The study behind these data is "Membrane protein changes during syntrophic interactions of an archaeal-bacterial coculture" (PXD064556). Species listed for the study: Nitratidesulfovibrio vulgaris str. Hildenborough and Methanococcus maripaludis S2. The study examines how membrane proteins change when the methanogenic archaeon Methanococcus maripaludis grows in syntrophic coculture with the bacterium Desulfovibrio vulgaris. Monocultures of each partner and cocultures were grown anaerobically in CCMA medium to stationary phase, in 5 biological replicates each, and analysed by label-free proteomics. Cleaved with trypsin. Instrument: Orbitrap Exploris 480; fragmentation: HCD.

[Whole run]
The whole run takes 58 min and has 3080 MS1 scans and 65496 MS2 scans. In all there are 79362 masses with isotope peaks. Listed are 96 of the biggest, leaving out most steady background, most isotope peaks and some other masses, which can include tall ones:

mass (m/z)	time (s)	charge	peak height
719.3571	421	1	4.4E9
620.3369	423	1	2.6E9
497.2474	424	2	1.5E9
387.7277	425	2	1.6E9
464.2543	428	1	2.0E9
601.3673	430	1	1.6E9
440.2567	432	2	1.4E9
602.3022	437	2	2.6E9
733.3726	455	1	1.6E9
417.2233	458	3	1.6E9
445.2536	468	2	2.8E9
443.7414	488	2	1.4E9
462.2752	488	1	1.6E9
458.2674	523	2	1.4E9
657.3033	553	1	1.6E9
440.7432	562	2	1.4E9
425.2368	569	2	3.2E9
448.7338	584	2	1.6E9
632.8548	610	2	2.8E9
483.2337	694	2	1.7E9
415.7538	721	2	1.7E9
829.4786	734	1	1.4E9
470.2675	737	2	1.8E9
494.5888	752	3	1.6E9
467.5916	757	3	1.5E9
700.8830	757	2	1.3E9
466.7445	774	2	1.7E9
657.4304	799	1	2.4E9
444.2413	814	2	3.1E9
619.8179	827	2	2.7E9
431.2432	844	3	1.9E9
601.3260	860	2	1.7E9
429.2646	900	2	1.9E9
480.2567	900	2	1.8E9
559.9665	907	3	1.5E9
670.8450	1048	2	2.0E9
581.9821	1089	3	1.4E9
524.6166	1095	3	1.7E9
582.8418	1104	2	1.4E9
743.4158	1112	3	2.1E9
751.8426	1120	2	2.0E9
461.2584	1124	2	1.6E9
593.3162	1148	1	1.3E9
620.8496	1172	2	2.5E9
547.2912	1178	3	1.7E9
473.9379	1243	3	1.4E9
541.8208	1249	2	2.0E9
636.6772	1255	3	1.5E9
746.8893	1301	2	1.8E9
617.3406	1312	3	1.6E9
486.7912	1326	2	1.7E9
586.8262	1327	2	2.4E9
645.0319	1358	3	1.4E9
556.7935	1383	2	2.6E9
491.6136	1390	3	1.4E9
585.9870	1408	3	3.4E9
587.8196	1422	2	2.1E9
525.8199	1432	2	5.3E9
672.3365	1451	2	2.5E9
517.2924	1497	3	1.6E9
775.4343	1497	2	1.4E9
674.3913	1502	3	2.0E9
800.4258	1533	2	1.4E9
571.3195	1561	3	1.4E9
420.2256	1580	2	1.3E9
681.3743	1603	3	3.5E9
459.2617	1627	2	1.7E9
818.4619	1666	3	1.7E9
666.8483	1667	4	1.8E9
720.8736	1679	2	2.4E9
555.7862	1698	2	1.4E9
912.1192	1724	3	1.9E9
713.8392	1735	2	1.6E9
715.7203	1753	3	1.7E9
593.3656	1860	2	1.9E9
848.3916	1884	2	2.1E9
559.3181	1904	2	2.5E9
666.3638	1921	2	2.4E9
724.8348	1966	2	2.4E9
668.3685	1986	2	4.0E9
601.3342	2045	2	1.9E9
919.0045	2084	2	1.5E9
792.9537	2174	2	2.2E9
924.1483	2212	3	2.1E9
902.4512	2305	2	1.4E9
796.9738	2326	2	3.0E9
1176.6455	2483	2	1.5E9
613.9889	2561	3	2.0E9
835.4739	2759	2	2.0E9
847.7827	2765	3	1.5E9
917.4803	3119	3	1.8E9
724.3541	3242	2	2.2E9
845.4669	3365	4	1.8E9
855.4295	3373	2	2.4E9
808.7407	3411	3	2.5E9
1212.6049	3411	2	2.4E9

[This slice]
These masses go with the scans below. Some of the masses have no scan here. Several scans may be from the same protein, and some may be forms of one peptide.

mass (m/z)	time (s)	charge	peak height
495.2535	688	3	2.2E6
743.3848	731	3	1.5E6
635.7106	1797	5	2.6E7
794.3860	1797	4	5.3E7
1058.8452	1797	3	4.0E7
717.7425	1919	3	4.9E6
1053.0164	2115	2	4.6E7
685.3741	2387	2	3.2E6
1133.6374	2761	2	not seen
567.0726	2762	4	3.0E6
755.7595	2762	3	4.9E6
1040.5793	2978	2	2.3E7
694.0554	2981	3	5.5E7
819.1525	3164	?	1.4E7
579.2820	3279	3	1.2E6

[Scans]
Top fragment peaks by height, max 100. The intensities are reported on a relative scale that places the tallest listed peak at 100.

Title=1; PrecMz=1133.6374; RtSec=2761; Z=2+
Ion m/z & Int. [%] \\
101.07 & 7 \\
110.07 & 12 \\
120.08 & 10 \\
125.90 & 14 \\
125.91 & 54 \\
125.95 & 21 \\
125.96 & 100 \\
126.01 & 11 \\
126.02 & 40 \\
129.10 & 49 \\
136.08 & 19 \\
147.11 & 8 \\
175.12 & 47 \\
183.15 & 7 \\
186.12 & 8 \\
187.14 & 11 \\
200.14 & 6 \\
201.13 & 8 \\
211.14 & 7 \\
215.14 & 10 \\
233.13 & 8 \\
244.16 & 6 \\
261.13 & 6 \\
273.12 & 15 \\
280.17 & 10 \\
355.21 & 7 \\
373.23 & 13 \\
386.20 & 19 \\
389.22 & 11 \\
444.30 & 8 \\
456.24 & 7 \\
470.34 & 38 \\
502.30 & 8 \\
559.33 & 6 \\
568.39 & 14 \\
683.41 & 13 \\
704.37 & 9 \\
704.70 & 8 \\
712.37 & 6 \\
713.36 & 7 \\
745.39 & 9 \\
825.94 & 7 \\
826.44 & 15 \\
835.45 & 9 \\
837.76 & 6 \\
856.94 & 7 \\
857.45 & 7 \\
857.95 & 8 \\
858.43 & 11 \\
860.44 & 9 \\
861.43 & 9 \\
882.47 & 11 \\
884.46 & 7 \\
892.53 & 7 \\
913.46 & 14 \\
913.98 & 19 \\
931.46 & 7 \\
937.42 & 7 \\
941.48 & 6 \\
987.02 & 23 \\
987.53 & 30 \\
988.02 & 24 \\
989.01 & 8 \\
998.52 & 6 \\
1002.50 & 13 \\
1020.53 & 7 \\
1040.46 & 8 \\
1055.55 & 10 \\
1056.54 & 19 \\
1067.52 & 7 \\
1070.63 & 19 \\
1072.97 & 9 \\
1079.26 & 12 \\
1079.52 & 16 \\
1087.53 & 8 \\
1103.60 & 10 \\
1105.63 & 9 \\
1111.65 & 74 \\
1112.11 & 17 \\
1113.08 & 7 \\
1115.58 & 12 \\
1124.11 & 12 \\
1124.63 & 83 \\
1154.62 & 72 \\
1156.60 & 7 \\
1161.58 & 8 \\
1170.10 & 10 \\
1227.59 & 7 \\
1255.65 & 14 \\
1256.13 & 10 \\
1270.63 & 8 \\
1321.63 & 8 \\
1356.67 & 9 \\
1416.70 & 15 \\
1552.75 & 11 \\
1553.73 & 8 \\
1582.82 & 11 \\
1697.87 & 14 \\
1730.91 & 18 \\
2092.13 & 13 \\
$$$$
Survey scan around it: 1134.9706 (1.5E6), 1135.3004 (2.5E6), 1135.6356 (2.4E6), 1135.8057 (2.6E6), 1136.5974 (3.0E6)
Assignments: 175.12 (y(1)), 502.30 (y(4)), 1154.62 (y(9)), 1356.67 (y(11)), 1582.82 (y(13)), 1697.87 (y(14)), 186.12 (b(2)), 568.39 (b(5)), 683.41 (b(6)), 1111.65 (b(10)), 825.94 (b(14)++), 386.20 (y(3)-NH3), 1124.63 (parent-NH3++), 136.08 (imm Y)
Interpretation: GKLIRDLLSDYVYNLVVER picked at isotope +1
Confidence: high
Protein: Threonine--tRNA ligase (thrS, Q6M057)

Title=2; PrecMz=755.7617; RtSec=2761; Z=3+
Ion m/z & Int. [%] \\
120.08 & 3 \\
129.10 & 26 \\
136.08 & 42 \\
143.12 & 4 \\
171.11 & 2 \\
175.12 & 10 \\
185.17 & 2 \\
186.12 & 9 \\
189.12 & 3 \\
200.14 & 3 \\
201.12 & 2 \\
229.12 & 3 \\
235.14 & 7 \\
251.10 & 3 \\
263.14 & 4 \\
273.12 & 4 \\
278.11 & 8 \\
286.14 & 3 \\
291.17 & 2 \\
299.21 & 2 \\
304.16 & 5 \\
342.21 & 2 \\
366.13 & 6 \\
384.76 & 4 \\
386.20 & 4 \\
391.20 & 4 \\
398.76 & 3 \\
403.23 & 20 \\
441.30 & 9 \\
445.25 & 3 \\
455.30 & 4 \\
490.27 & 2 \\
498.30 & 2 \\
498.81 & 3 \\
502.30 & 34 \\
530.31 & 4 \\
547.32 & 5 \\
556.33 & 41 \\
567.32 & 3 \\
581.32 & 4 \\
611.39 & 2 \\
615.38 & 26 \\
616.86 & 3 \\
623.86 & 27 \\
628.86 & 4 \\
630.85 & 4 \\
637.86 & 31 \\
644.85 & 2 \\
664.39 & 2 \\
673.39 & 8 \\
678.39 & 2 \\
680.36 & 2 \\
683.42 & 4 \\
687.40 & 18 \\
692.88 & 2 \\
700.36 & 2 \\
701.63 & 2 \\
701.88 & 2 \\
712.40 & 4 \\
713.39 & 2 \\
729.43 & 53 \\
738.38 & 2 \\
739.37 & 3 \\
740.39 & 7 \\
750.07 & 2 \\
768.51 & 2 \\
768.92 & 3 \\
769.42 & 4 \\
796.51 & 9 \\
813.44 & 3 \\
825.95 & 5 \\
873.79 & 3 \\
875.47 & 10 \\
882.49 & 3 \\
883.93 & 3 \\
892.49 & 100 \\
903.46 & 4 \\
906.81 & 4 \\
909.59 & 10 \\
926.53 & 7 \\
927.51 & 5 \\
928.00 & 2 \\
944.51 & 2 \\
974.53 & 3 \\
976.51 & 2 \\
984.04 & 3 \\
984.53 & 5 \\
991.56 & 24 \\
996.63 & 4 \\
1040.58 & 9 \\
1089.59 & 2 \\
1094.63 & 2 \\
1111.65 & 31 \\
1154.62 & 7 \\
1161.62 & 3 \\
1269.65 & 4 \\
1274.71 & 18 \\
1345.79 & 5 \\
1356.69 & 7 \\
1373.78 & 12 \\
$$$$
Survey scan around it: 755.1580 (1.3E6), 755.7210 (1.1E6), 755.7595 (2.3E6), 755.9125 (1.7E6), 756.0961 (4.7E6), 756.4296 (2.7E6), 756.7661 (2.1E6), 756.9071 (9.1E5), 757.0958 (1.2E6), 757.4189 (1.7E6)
Assignments: 175.12 (y(1)), 304.16 (y(2)), 403.23 (y(3)), 502.30 (y(4)), 615.38 (y(5)), 729.43 (y(6)), 892.49 (y(7)), 991.56 (y(8)), 1154.62 (y(9)), 1269.65 (y(10)), 1356.69 (y(11)), 984.04 (y(16)++), 1040.58 (y(17)++), 186.12 (b(2)), 299.21 (b(3)), 683.42 (b(6)), 796.51 (b(7)), 398.76 (b(7)++), 909.59 (b(8)), 455.30 (b(8)++), 996.63 (b(9)), 498.81 (b(9)++), 1111.65 (b(10)), 556.33 (b(10)++), 1274.71 (b(11)), 637.86 (b(11)++), 1373.78 (b(12)), 687.40 (b(12)++), 768.92 (b(13)++), 825.95 (b(14)++), 882.49 (b(15)++), 386.20 (y(3)-NH3), 712.40 (y(6)-NH3), 875.47 (y(7)-NH3), 974.53 (y(8)-NH3), 1094.63 (b(10)-NH3), 547.32 (b(10)-H2O++), 628.86 (b(11)-H2O++), 678.39 (b(12)-H2O++), 768.51 (a(7)), 1345.79 (a(12)), 201.12 (int(LS)), 229.12 (int(DL)), 235.14 (int(YV-CO)), 263.14 (int(YV)), 278.11 (int(YN)), 366.13 (int(SDY)), 391.20 (int(YNL)), 490.27 (int(VYNL)), 498.30 (int(LIRD)), 136.08 (imm Y), 769.42 (b(13)++ M+1)
Interpretation: GKLIRDLLSDYVYNLVVER
Confidence: very high
Protein: Threonine--tRNA ligase (thrS, Q6M057)

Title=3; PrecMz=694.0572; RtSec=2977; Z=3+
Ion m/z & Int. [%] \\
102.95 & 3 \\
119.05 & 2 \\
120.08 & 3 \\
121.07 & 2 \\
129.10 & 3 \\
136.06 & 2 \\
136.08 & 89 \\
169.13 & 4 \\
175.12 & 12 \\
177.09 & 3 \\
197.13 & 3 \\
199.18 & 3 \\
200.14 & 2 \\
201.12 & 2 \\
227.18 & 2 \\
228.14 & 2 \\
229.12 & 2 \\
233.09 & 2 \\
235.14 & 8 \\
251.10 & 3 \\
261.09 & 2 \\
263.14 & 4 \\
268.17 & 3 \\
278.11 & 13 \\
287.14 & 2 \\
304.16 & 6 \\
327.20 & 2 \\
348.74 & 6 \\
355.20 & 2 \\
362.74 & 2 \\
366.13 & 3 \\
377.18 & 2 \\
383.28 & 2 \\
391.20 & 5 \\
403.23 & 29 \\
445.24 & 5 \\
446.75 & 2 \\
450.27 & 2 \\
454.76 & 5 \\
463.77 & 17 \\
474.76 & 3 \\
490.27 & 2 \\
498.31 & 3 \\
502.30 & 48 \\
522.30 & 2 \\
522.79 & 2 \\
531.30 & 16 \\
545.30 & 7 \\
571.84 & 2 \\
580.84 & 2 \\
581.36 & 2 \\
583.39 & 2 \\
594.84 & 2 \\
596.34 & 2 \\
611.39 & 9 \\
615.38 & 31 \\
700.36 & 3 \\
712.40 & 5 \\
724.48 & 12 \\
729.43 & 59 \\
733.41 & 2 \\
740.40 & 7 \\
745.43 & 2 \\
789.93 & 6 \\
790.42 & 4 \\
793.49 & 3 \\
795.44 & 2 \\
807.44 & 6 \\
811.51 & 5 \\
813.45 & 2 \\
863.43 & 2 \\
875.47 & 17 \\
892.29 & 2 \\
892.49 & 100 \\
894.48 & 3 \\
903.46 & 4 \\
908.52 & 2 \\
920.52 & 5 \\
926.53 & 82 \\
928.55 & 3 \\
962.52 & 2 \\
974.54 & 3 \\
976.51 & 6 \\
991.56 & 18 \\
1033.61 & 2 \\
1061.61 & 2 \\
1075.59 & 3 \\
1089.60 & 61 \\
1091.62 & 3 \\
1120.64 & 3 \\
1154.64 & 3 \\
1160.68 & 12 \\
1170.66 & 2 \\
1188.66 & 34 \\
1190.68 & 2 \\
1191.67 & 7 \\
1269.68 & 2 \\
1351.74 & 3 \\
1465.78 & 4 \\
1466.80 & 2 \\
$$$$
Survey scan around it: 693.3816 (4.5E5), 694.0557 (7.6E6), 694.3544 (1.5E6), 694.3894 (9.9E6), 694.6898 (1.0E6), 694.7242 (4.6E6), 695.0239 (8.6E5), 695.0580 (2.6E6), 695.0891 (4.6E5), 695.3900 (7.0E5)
Relative to scan 2, the neutral mass is about 185.11 Da lighter. Recurring here: that scan's y(1), y(2), y(3), y(4), y(5), y(6), y(7) and y(8). Moved by the same mass, divided by the ion's charge: scan 2's b(6) to 498.31 (b(4) here), b(7) to 611.39 (b(5) here), b(8) to 724.48 (b(6) here), b(8)++ to 362.74 (b(6)++ here), b(9) to 811.51 (b(7) here).
Assignments: 175.12 (y(1)), 304.16 (y(2)), 403.23 (y(3)), 502.30 (y(4)), 615.38 (y(5)), 729.43 (y(6)), 892.49 (y(7)), 446.75 (y(7)++), 991.56 (y(8)), 227.18 (b(2)), 383.28 (b(3)), 498.31 (b(4)), 611.39 (b(5)), 724.48 (b(6)), 362.74 (b(6)++), 811.51 (b(7)), 926.53 (b(8)), 463.77 (b(8)++), 1089.60 (b(9)), 545.30 (b(9)++), 1188.66 (b(10)), 594.84 (b(10)++), 1351.74 (b(11)), 1465.78 (b(12)), 789.93 (b(13)++), 287.14 (y(2)-NH3), 712.40 (y(6)-NH3), 875.47 (y(7)-NH3), 974.54 (y(8)-NH3), 793.49 (b(7)-H2O), 908.52 (b(8)-H2O), 454.76 (b(8)-H2O++), 1170.66 (b(10)-H2O), 199.18 (a(2)), 583.39 (a(5)), 1160.68 (a(10)), 200.14 (int(NL-CO)), 201.12 (int(LS)), 228.14 (int(NL)), 229.12 (int(DL)), 235.14 (int(YV-CO)), 263.14 (int(YV)), 278.11 (int(YN)), 327.20 (int(NLV)), 366.13 (int(SDY)), 377.18 (int(VYN)), 391.20 (int(YNL)), 490.27 (int(VYNL)), 136.08 (imm Y)
Interpretation: LIRDLLSDYVYNLVVER
Confidence: very high
Protein: Threonine--tRNA ligase (thrS, Q6M057)

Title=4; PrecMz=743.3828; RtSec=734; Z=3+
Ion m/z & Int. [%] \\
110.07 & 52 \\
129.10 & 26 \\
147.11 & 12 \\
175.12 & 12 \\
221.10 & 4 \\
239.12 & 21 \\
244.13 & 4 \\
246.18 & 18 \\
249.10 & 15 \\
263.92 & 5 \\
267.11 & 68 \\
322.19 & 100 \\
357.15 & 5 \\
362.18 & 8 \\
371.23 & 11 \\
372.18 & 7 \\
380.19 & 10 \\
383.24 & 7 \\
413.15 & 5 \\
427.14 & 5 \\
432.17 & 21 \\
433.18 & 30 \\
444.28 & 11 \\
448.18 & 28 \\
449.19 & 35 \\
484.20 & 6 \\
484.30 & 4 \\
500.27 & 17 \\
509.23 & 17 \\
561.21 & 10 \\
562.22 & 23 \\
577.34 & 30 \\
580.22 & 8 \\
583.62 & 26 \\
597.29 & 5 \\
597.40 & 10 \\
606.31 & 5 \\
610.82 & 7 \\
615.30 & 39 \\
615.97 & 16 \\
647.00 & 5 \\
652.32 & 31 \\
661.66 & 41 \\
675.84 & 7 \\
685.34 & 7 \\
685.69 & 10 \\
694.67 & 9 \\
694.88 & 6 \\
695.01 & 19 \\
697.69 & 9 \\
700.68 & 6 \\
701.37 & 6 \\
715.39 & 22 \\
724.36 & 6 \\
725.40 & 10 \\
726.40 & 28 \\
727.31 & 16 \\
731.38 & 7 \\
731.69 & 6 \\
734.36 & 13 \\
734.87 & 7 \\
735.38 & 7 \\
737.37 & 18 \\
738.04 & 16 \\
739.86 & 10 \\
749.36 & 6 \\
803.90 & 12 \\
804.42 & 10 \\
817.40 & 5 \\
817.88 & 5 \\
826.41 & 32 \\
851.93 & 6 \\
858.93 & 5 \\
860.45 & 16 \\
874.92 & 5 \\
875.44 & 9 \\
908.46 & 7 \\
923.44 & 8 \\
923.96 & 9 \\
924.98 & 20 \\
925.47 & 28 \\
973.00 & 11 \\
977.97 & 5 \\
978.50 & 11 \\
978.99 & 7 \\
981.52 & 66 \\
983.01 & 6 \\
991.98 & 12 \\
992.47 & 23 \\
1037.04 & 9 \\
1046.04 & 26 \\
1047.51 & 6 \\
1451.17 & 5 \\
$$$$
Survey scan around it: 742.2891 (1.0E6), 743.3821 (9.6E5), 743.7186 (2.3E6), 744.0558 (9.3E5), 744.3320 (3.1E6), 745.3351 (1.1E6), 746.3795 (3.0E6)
Assignments: 147.11 (y(1)), 246.18 (y(2)), 383.24 (y(3)), 577.34 (y(5)), 610.82 (y(11)++), 739.86 (y(13)++), 803.90 (y(14)++), 860.45 (y(15)++), 924.98 (y(16)++), 981.52 (y(17)++), 1046.04 (y(18)++), 267.11 (b(2)), 380.19 (b(3)), 509.23 (b(4)), 826.41 (b(14)++), 874.92 (b(15)++), 923.44 (b(16)++), 991.98 (b(17)++), 129.10 (y(1)-H2O), 851.93 (y(15)-NH3++), 973.00 (y(17)-NH3++), 1037.04 (y(18)-H2O++), 249.10 (b(2)-H2O), 362.18 (b(3)-H2O), 724.36 (b(12)-H2O++), 817.40 (b(14)-H2O++), 817.88 (b(14)-NH3++), 239.12 (a(2)), 737.37 (parent-H2O+++), 371.23 (int(EIK)), 372.18 (int(ELE)), 500.27 (int(EIKE)), 110.07 (imm H), 992.47 (b(17)++ M+1)
Interpretation: HELEIKEEATERGEPPHVK
Confidence: very high
Protein: Threonine--tRNA ligase (thrS, Q6M057)

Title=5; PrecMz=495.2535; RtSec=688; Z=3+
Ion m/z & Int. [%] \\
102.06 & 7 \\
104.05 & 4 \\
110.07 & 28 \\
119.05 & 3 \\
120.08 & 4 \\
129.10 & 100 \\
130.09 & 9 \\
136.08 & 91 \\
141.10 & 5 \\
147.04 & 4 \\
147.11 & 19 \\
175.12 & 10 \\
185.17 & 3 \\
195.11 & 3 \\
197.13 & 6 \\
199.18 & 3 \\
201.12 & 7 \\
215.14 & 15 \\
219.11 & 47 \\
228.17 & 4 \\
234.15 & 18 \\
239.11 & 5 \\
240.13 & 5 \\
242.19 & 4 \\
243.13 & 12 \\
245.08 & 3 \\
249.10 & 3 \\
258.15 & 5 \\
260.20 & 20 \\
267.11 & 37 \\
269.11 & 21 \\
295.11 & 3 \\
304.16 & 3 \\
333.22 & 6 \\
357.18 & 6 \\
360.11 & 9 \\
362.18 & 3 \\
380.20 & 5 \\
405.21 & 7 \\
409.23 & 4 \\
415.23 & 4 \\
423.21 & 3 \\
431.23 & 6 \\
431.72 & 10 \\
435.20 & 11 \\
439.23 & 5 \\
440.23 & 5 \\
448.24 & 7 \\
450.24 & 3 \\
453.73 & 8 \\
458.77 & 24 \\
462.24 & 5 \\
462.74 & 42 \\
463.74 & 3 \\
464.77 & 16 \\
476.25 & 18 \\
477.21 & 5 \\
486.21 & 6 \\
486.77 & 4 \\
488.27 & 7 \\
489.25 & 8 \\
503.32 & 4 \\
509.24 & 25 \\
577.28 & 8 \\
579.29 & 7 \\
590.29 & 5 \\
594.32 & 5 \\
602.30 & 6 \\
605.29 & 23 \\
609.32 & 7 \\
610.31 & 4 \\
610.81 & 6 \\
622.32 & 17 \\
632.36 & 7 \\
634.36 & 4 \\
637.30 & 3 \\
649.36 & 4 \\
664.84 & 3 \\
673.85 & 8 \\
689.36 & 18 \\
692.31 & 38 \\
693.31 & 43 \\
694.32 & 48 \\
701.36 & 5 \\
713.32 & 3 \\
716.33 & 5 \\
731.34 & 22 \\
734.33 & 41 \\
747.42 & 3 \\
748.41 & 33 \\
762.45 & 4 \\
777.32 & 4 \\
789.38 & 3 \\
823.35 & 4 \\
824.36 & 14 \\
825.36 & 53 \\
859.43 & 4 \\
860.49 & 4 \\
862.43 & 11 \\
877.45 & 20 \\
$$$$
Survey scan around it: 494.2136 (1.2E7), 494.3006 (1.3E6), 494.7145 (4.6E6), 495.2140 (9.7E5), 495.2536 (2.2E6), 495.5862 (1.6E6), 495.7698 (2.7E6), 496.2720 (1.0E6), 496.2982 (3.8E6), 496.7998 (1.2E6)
Compared with scan 4, this peptide measures about 744.39 Da lighter. Shared peaks include scan 4's b(3) and b(4). Shifted by that mass, divided by the ion's charge: that scan's y(14)++ to 431.72 (y(7)++ here), y(17)++ to 609.32 (y(10)++ here), y(18)++ to 673.85 (y(11)++ here).
Assignments: 175.12 (y(1)), 304.16 (y(2)), 405.21 (y(3)), 476.25 (y(4)), 605.29 (y(5)), 734.33 (y(6)), 862.43 (y(7)), 431.72 (y(7)++), 488.27 (y(8)++), 609.32 (y(10)++), 673.85 (y(11)++), 380.20 (b(3)), 509.24 (b(4)), 622.32 (b(5)), 440.23 (b(7)++), 716.33 (y(6)-H2O), 423.21 (y(7)-NH3++), 664.84 (y(11)-H2O++), 249.10 (b(2)-H2O), 362.18 (b(3)-H2O), 431.23 (b(7)-H2O++), 239.11 (a(2)), 594.32 (a(5)), 489.25 (parent-H2O+++), 102.06 (imm E), 110.07 (imm H)
Interpretation: HELEIKEEATER
Confidence: very high
Protein: Threonine--tRNA ligase (thrS, Q6M057)
Probable second peptide in the scan: YMDEDVSK/2 at m/z 493.71, with 147.11 (y(1)), 234.15 (y(2)), 295.11 (b(2)), 333.22 (y(3)), 448.24 (y(4)), 577.28 (y(5)), 692.31 (y(6)), 823.35 (y(7))

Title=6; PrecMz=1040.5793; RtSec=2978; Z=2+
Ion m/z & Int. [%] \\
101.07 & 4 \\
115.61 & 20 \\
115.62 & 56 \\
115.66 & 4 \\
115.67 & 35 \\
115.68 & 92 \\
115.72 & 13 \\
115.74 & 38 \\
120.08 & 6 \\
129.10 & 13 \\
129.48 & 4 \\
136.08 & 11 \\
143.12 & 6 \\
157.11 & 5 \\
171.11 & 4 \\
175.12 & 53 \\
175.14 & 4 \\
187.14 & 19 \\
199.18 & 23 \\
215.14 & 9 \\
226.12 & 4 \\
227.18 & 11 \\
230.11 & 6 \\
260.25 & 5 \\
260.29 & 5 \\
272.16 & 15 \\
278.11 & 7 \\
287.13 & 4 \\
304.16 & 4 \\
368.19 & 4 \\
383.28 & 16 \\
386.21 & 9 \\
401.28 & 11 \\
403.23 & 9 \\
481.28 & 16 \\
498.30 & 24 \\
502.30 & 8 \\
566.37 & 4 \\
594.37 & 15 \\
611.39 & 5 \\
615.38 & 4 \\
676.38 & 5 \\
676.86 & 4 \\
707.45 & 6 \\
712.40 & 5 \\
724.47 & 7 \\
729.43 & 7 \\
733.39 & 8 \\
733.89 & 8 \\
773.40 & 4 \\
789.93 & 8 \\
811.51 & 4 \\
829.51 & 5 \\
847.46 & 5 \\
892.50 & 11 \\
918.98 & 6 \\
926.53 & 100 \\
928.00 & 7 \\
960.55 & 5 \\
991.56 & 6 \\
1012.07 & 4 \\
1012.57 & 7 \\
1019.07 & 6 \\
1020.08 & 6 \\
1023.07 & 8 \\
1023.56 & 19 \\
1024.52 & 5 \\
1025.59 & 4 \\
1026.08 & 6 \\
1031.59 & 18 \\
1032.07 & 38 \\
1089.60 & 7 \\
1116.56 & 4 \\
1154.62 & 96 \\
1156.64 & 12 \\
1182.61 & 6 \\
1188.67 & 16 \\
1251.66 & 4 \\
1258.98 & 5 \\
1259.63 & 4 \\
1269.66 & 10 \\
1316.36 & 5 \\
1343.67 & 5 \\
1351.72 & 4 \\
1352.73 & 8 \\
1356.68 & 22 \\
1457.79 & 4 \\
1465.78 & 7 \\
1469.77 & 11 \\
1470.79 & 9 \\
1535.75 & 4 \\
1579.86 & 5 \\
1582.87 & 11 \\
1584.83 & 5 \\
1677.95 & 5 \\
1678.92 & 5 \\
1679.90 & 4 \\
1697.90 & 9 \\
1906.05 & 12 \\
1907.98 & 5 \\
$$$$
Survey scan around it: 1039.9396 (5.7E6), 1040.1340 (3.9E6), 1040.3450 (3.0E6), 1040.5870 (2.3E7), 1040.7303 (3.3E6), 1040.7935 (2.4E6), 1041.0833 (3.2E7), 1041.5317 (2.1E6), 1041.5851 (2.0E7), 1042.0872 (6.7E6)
Same neutral mass as scan 3, in a different charge state and at about the same time. The peaks in common include that scan's y(1), y(2), y(3), y(4), y(5), y(6), y(7) and y(8).
Assignments: 175.12 (y(1)), 304.16 (y(2)), 403.23 (y(3)), 502.30 (y(4)), 615.38 (y(5)), 729.43 (y(6)), 892.50 (y(7)), 991.56 (y(8)), 1154.62 (y(9)), 1269.66 (y(10)), 1356.68 (y(11)), 1469.77 (y(12)), 1582.87 (y(13)), 1697.90 (y(14)), 227.18 (b(2)), 383.28 (b(3)), 498.30 (b(4)), 611.39 (b(5)), 724.47 (b(6)), 811.51 (b(7)), 926.53 (b(8)), 1089.60 (b(9)), 1188.67 (b(10)), 1351.72 (b(11)), 676.38 (b(11)++), 1465.78 (b(12)), 733.39 (b(12)++), 789.93 (b(13)++), 1677.95 (b(14)), 1906.05 (b(16)), 157.11 (y(1)-H2O), 287.13 (y(2)-NH3), 386.21 (y(3)-NH3), 712.40 (y(6)-NH3), 1251.66 (y(10)-H2O), 918.98 (y(15)-NH3++), 481.28 (b(4)-NH3), 594.37 (b(5)-NH3), 707.45 (b(6)-NH3), 199.18 (a(2)), 1031.59 (parent-H2O++), 1032.07 (parent-NH3++), 278.11 (int(YN)), 136.08 (imm Y), 733.89 (b(12)++ M+1)
Interpretation: LIRDLLSDYVYNLVVER
Confidence: very high
Protein: Threonine--tRNA ligase (thrS, Q6M057)

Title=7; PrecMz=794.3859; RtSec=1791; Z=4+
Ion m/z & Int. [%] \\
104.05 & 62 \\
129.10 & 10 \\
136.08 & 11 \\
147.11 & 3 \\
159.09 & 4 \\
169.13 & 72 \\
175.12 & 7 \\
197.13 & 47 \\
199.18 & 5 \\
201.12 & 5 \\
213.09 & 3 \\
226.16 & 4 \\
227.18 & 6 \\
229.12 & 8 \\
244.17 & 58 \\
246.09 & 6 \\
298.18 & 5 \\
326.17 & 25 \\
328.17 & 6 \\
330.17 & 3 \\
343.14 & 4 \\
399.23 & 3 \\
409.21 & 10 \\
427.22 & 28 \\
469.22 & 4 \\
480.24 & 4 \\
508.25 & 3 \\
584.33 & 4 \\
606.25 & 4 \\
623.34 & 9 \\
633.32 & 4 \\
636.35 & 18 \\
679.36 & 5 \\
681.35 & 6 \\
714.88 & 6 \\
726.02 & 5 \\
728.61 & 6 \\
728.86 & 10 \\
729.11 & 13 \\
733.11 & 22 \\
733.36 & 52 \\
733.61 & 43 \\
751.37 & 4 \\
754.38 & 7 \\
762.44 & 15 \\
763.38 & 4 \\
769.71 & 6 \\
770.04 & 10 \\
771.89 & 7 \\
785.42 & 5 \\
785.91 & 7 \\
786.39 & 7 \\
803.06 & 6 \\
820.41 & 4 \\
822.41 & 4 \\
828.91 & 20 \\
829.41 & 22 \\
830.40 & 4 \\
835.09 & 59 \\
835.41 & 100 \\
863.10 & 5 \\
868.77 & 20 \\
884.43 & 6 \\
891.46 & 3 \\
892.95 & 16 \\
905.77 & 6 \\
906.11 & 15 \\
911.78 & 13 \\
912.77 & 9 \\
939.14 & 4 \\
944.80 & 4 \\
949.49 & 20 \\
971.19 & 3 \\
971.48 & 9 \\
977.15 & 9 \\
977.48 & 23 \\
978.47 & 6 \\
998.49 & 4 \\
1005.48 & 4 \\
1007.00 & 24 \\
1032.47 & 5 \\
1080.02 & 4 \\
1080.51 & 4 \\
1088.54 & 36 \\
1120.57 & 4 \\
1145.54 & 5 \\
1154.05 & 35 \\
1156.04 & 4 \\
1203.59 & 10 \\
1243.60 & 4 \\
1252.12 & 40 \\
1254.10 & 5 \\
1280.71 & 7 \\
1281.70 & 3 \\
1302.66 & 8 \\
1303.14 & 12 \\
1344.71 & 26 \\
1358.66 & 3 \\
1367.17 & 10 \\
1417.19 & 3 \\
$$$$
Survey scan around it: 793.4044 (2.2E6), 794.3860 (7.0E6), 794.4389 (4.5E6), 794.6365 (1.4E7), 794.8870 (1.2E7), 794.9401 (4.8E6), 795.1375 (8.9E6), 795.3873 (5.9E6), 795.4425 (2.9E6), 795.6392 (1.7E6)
Assignments: 175.12 (y(1)), 508.25 (y(4)), 636.35 (y(5)), 751.37 (y(6)), 822.41 (y(7)), 480.24 (y(8)++), 679.36 (y(11)++), 714.88 (y(12)++), 771.89 (y(13)++), 828.91 (y(14)++), 892.95 (y(15)++), 949.49 (y(16)++), 633.32 (y(16)+++), 1007.00 (y(17)++), 1088.54 (y(18)++), 726.02 (y(18)+++), 1154.05 (y(19)++), 769.71 (y(19)+++), 1203.59 (y(20)++), 1252.12 (y(21)++), 835.09 (y(21)+++), 1302.66 (y(22)++), 868.77 (y(22)+++), 1367.17 (y(23)++), 911.78 (y(23)+++), 944.80 (y(24)+++), 977.15 (y(25)+++), 733.11 (y(25)++++), 246.09 (b(3)), 343.14 (b(4)), 733.36 (y(6)-H2O), 763.38 (y(13)-NH3++), 820.41 (y(14)-NH3++), 884.43 (y(15)-NH3++), 998.49 (y(17)-NH3++), 1080.02 (y(18)-NH3++), 1145.54 (y(19)-NH3++), 1243.60 (y(21)-NH3++), 1358.66 (y(23)-NH3++), 169.13 (int(PV-CO)), 197.13 (int(PV)), 201.12 (int(VE-CO)), 229.12 (int(VE)), 298.18 (int(TPV)), 326.17 (int(PVE)), 328.17 (int(MPV)), 330.17 (int(VET)), 427.22 (int(PVET)), 104.05 (imm M), 136.08 (imm Y), 770.04 (y(19)+++ M+1), 829.41 (y(14)++ M+1), 835.41 (y(21)+++ M+1), 977.48 (y(25)+++ M+1)
Interpretation: GGMPVETPVMYDLQNNAIREHADKFGER
Confidence: very high
Protein: Threonine--tRNA ligase (thrS, Q6M057)

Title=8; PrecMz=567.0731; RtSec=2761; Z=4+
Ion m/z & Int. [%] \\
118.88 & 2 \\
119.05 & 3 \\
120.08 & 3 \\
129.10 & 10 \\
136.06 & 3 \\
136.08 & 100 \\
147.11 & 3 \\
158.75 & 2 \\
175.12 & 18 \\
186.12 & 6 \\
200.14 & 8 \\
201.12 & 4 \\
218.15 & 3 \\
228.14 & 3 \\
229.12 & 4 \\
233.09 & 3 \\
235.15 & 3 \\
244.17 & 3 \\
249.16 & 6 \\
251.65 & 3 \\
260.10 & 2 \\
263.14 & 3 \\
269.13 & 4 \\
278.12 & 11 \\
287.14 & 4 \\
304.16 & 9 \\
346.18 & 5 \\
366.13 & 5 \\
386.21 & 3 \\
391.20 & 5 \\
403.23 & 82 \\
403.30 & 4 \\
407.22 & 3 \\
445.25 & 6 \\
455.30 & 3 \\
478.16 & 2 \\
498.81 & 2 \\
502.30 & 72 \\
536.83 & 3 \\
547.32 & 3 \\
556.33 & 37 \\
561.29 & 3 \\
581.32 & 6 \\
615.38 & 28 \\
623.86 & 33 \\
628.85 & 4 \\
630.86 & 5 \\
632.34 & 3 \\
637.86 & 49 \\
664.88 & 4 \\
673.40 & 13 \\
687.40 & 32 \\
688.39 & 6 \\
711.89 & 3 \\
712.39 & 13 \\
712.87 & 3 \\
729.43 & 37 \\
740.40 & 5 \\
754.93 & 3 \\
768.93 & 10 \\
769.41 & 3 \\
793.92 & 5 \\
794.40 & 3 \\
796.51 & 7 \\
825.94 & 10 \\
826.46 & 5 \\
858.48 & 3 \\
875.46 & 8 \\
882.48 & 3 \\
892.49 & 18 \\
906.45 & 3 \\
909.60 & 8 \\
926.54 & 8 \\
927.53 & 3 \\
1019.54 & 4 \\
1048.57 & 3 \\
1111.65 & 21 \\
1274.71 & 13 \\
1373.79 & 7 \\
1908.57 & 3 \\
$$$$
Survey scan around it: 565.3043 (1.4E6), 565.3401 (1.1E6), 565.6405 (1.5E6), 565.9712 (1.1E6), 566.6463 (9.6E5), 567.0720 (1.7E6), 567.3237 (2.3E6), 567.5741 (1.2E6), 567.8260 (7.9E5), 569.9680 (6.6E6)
Same neutral mass as scan 2, in a different charge state and at about the same time. Shared peaks include that scan's b(15)++, y(1), y(2), y(3), y(4), y(5), y(6) and y(7).
Assignments: 175.12 (y(1)), 304.16 (y(2)), 403.23 (y(3)), 502.30 (y(4)), 251.65 (y(4)++), 615.38 (y(5)), 729.43 (y(6)), 892.49 (y(7)), 186.12 (b(2)), 796.51 (b(7)), 909.60 (b(8)), 455.30 (b(8)++), 498.81 (b(9)++), 1111.65 (b(10)), 556.33 (b(10)++), 1274.71 (b(11)), 637.86 (b(11)++), 1373.79 (b(12)), 687.40 (b(12)++), 768.93 (b(13)++), 825.94 (b(14)++), 882.48 (b(15)++), 287.14 (y(2)-NH3), 386.21 (y(3)-NH3), 712.39 (y(6)-NH3), 875.46 (y(7)-NH3), 547.32 (b(10)-H2O++), 628.85 (b(11)-H2O++), 200.14 (int(NL-CO)), 201.12 (int(LS)), 228.14 (int(NL)), 229.12 (int(DL)), 235.15 (int(YV-CO)), 263.14 (int(YV)), 278.12 (int(YN)), 366.13 (int(SDY)), 391.20 (int(YNL)), 136.08 (imm Y)
Interpretation: GKLIRDLLSDYVYNLVVER
Confidence: very high
Protein: Threonine--tRNA ligase (thrS, Q6M057)

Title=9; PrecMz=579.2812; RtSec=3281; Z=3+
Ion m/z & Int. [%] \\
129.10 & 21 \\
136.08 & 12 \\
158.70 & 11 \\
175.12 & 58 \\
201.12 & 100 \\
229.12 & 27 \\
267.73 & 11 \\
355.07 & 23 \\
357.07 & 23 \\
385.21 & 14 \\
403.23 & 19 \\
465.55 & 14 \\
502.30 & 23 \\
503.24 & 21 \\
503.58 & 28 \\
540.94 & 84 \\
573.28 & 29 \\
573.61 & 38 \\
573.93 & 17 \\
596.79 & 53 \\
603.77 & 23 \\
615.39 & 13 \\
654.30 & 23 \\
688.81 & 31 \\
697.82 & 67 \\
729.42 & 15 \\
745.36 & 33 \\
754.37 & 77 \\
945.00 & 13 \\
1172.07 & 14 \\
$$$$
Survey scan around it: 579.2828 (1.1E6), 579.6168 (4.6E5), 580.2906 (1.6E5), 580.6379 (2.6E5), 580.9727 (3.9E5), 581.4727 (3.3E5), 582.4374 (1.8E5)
Compared with scan 6, the neutral mass is about 344.32 Da lighter. Recurring here: that scan's y(1), y(3), y(4), y(5) and y(6).
Assignments: 175.12 (y(1)), 403.23 (y(3)), 502.30 (y(4)), 615.39 (y(5)), 729.42 (y(6)), 654.30 (y(10)++), 697.82 (y(11)++), 465.55 (y(11)+++), 754.37 (y(12)++), 503.24 (y(12)+++), 540.94 (y(13)+++), 229.12 (b(2)), 385.21 (y(3)-H2O), 688.81 (y(11)-H2O++), 745.36 (y(12)-H2O++), 201.12 (a(2)), 573.28 (parent-H2O+++), 573.61 (parent-NH3+++), 136.08 (imm Y), 503.58 (y(12)+++ M+1)
Interpretation: DLLSDYVYNLVVER and a calcium ion in place of two protons (+37.947 Da), position not fixed by the fragments
Confidence: high
Protein: Threonine--tRNA ligase (thrS, Q6M057)

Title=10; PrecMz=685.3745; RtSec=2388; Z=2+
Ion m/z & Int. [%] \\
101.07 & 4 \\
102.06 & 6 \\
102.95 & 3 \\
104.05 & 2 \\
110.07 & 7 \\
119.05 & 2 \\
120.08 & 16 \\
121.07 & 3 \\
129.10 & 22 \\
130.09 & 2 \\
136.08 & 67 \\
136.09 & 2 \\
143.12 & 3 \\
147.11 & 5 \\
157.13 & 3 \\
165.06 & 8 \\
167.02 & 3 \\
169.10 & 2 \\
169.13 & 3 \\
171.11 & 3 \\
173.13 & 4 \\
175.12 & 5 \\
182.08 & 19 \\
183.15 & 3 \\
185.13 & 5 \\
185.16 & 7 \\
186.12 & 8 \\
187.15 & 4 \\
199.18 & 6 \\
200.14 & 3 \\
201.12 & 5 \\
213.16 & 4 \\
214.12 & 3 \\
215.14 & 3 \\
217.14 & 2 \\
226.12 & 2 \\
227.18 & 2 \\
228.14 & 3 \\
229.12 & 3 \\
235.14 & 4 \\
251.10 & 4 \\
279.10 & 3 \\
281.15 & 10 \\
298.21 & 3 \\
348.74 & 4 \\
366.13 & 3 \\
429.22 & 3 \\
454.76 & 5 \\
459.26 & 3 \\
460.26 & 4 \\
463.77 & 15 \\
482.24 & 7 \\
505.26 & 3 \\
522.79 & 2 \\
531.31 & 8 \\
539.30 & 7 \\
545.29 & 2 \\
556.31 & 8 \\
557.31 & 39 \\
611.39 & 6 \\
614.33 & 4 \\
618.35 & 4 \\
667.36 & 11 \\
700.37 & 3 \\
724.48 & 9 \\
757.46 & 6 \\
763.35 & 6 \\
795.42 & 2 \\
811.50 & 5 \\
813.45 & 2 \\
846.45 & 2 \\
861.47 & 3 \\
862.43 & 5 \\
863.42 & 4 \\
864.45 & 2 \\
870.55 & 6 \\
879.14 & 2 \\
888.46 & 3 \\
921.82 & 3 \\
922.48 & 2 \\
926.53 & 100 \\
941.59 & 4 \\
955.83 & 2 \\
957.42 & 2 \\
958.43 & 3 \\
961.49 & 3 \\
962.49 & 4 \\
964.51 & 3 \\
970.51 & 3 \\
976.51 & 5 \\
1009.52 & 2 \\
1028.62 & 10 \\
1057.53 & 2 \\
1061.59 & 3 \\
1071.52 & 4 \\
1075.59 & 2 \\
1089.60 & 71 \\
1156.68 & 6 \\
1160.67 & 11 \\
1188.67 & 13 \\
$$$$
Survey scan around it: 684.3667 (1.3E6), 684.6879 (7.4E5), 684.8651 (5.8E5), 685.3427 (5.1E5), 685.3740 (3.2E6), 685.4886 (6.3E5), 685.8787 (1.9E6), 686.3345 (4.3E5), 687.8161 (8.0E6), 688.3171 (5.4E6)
Compared with scan 6, the neutral mass is about 710.41 Da lighter. Shared peaks include that scan's b(2), b(5), b(6), b(7), b(8), b(9) and b(10). Moved by the same mass: that scan's y(7) to 182.08 (y(1) here), y(8) to 281.15 (y(2) here).
Assignments: 182.08 (y(1)), 281.15 (y(2)), 227.18 (b(2)), 611.39 (b(5)), 724.48 (b(6)), 811.50 (b(7)), 926.53 (b(8)), 463.77 (b(8)++), 1089.60 (b(9)), 1188.67 (b(10)), 454.76 (b(8)-H2O++), 199.18 (a(2)), 1160.67 (a(10)), 173.13 (int(LS-CO)), 201.12 (int(LS)), 229.12 (int(DL)), 251.10 (int(DY-CO)), 279.10 (int(DY)), 366.13 (int(SDY)), 136.08 (imm Y)
Interpretation: LIRDLLSDYVY
Confidence: very high
Protein: Threonine--tRNA ligase (thrS, Q6M057)

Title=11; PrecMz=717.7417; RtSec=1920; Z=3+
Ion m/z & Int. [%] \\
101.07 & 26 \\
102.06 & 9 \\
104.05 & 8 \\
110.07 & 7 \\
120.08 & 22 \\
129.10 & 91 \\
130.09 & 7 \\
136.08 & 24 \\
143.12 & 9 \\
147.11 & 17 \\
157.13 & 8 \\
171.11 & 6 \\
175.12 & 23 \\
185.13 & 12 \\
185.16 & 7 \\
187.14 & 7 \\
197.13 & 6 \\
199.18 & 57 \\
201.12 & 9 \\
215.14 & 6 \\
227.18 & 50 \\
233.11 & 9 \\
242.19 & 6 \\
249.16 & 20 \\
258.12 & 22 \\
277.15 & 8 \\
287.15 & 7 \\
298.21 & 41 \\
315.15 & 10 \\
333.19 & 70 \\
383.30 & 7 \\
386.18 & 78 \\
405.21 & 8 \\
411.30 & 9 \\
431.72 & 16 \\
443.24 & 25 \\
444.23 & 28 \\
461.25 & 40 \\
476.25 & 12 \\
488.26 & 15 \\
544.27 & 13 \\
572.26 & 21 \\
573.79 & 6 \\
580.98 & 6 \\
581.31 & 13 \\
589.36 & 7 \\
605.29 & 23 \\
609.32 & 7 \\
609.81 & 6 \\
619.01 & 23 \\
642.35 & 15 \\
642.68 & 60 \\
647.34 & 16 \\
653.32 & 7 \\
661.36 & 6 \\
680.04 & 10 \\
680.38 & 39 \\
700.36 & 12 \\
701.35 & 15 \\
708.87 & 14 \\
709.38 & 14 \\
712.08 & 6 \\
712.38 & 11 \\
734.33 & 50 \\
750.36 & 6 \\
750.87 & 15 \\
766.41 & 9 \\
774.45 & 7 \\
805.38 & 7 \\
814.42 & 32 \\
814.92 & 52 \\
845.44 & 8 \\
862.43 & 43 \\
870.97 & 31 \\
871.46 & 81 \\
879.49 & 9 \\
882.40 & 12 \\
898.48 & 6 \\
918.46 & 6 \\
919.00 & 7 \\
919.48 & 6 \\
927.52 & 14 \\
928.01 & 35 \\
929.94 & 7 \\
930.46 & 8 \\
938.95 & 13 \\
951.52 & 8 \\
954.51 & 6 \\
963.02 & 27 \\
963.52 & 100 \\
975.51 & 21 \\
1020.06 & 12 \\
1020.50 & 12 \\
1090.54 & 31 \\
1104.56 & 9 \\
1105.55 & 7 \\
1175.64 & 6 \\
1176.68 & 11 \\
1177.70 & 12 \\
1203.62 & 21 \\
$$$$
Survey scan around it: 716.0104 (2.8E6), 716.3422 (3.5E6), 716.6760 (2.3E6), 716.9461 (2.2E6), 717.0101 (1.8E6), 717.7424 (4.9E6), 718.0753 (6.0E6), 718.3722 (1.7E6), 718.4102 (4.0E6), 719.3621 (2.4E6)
Against scan 5, this peptide measures about 667.46 Da heavier. The peaks in common include that scan's y(3), y(4), y(5), y(6), y(7), y(7)++, y(8)++ and y(10)++. Shifted by that mass: scan 5's b(4) to 1176.68 (b(10) here).
Assignments: 175.12 (y(1)), 405.21 (y(3)), 476.25 (y(4)), 605.29 (y(5)), 734.33 (y(6)), 862.43 (y(7)), 431.72 (y(7)++), 975.51 (y(8)), 488.26 (y(8)++), 1104.56 (y(9)), 609.32 (y(10)++), 750.36 (y(12)++), 814.42 (y(13)++), 870.97 (y(14)++), 927.52 (y(15)++), 963.02 (y(16)++), 642.35 (y(16)+++), 680.04 (y(17)+++), 227.18 (b(2)), 298.21 (b(3)), 411.30 (b(4)), 1176.68 (b(10)), 544.27 (y(9)-NH3++), 919.00 (y(15)-NH3++), 954.51 (y(16)-NH3++), 199.18 (a(2)), 383.30 (a(4)), 712.08 (parent-NH3+++), 102.06 (imm E), 110.07 (imm H), 814.92 (y(13)++ M+1)
Interpretation: LLALLKH(+15.99)ELEIKEEATER
Confidence: moderate
Protein: Threonine--tRNA ligase (thrS, Q6M057), if the peptide is right

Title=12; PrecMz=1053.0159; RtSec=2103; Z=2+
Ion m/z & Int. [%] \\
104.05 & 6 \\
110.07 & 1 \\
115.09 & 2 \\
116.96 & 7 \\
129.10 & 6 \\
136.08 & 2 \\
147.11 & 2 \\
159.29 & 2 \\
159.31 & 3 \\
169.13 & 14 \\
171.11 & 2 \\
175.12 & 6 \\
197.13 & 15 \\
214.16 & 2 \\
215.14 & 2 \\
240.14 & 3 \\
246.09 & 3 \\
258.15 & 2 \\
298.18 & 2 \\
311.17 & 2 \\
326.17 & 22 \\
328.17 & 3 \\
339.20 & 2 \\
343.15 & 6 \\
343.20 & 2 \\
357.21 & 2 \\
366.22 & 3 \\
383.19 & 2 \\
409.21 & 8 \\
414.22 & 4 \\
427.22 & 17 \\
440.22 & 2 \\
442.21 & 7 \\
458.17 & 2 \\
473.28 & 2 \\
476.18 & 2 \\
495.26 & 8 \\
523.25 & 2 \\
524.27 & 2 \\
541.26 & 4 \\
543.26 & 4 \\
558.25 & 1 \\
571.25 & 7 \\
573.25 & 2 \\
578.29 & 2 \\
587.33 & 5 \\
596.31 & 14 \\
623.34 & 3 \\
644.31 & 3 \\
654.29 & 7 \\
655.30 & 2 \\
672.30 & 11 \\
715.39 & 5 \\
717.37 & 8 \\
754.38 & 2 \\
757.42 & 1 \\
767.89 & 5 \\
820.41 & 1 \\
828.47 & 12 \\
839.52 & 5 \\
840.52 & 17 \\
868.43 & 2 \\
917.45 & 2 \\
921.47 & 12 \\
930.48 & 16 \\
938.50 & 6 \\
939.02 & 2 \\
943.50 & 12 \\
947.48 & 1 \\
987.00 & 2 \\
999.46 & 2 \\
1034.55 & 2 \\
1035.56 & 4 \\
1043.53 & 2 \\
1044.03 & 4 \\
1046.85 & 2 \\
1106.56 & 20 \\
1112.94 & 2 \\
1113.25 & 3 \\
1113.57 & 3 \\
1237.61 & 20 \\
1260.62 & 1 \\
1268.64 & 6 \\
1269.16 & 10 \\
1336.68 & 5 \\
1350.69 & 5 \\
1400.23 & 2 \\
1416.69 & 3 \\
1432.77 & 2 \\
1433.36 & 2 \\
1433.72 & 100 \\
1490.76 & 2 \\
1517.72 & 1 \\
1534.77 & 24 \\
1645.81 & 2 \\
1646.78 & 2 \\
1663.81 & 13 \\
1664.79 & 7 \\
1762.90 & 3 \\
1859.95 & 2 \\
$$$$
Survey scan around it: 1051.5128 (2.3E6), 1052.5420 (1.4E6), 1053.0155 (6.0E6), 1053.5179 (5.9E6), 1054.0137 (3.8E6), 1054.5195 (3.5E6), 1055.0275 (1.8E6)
Compared with scan 7, this peptide measures about 1069.50 Da lighter. Recurring here: that scan's b(3), b(4) and y(1). Moved by the same mass, divided by the ion's charge: that scan's y(21)++ to 717.37 (y(12)++ here), y(22)++ to 767.89 (y(13)++ here).
Assignments: 175.12 (y(1)), 473.28 (y(4)), 587.33 (y(5)), 715.39 (y(6)), 828.47 (y(7)), 943.50 (y(8)), 1106.56 (y(9)), 1237.61 (y(10)), 1336.68 (y(11)), 1433.72 (y(12)), 717.37 (y(12)++), 1534.77 (y(13)), 767.89 (y(13)++), 1663.81 (y(14)), 1762.90 (y(15)), 1859.95 (y(16)), 930.48 (y(16)++), 246.09 (b(3)), 343.15 (b(4)), 442.21 (b(5)), 571.25 (b(6)), 672.30 (b(7)), 868.43 (b(9)), 999.46 (b(10)), 1416.69 (y(12)-NH3), 1645.81 (y(14)-H2O), 1646.78 (y(14)-NH3), 921.47 (y(16)-H2O++), 987.00 (y(17)-H2O++), 654.29 (b(7)-H2O), 414.22 (a(5)), 543.26 (a(6)), 644.31 (a(7)), 169.13 (int(PV-CO)), 197.13 (int(PV)), 298.18 (int(TPV)), 326.17 (int(PVE)), 328.17 (int(MPV)), 427.22 (int(PVET)), 623.34 (int(PVETPV)), 104.05 (imm M), 136.08 (imm Y)
Interpretation: GGMPVETPVMYDLQNNAIR
Confidence: very high
Protein: Threonine--tRNA ligase (thrS, Q6M057)

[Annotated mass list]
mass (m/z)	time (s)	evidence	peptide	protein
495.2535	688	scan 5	HELEIKEEATER	thrS
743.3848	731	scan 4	HELEIKEEATERGEPPHVK	thrS
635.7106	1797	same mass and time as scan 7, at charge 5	GGMPVETPVMYDLQNNAIREHADKFGER	thrS
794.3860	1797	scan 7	GGMPVETPVMYDLQNNAIREHADKFGER	thrS
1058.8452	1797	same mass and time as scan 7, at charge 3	GGMPVETPVMYDLQNNAIREHADKFGER	thrS
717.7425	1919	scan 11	LLALLKH(+15.99)ELEIKEEATER (uncertain)	thrS, if the peptide is right
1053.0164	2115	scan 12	GGMPVETPVMYDLQNNAIR	thrS
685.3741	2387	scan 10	LIRDLLSDYVY	thrS
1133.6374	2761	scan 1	GKLIRDLLSDYVYNLVVER picked at isotope +1	thrS
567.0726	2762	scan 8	GKLIRDLLSDYVYNLVVER	thrS
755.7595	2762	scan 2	GKLIRDLLSDYVYNLVVER	thrS
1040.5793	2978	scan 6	LIRDLLSDYVYNLVVER	thrS
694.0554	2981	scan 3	LIRDLLSDYVYNLVVER	thrS
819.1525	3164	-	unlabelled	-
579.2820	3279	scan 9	DLLSDYVYNLVVER plus a calcium ion in place of two protons (+37.947 Da), site not determined	thrS

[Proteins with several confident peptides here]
- Scans 1, 2, 3, 4, 5, 6, 7, 8, 9, 10 and 12: 8 peptides of Threonine--tRNA ligase (thrS, Q6M057). These scans cover residues 184-202 and 227-273 of its 622 residues. Scan 11 may belong here too.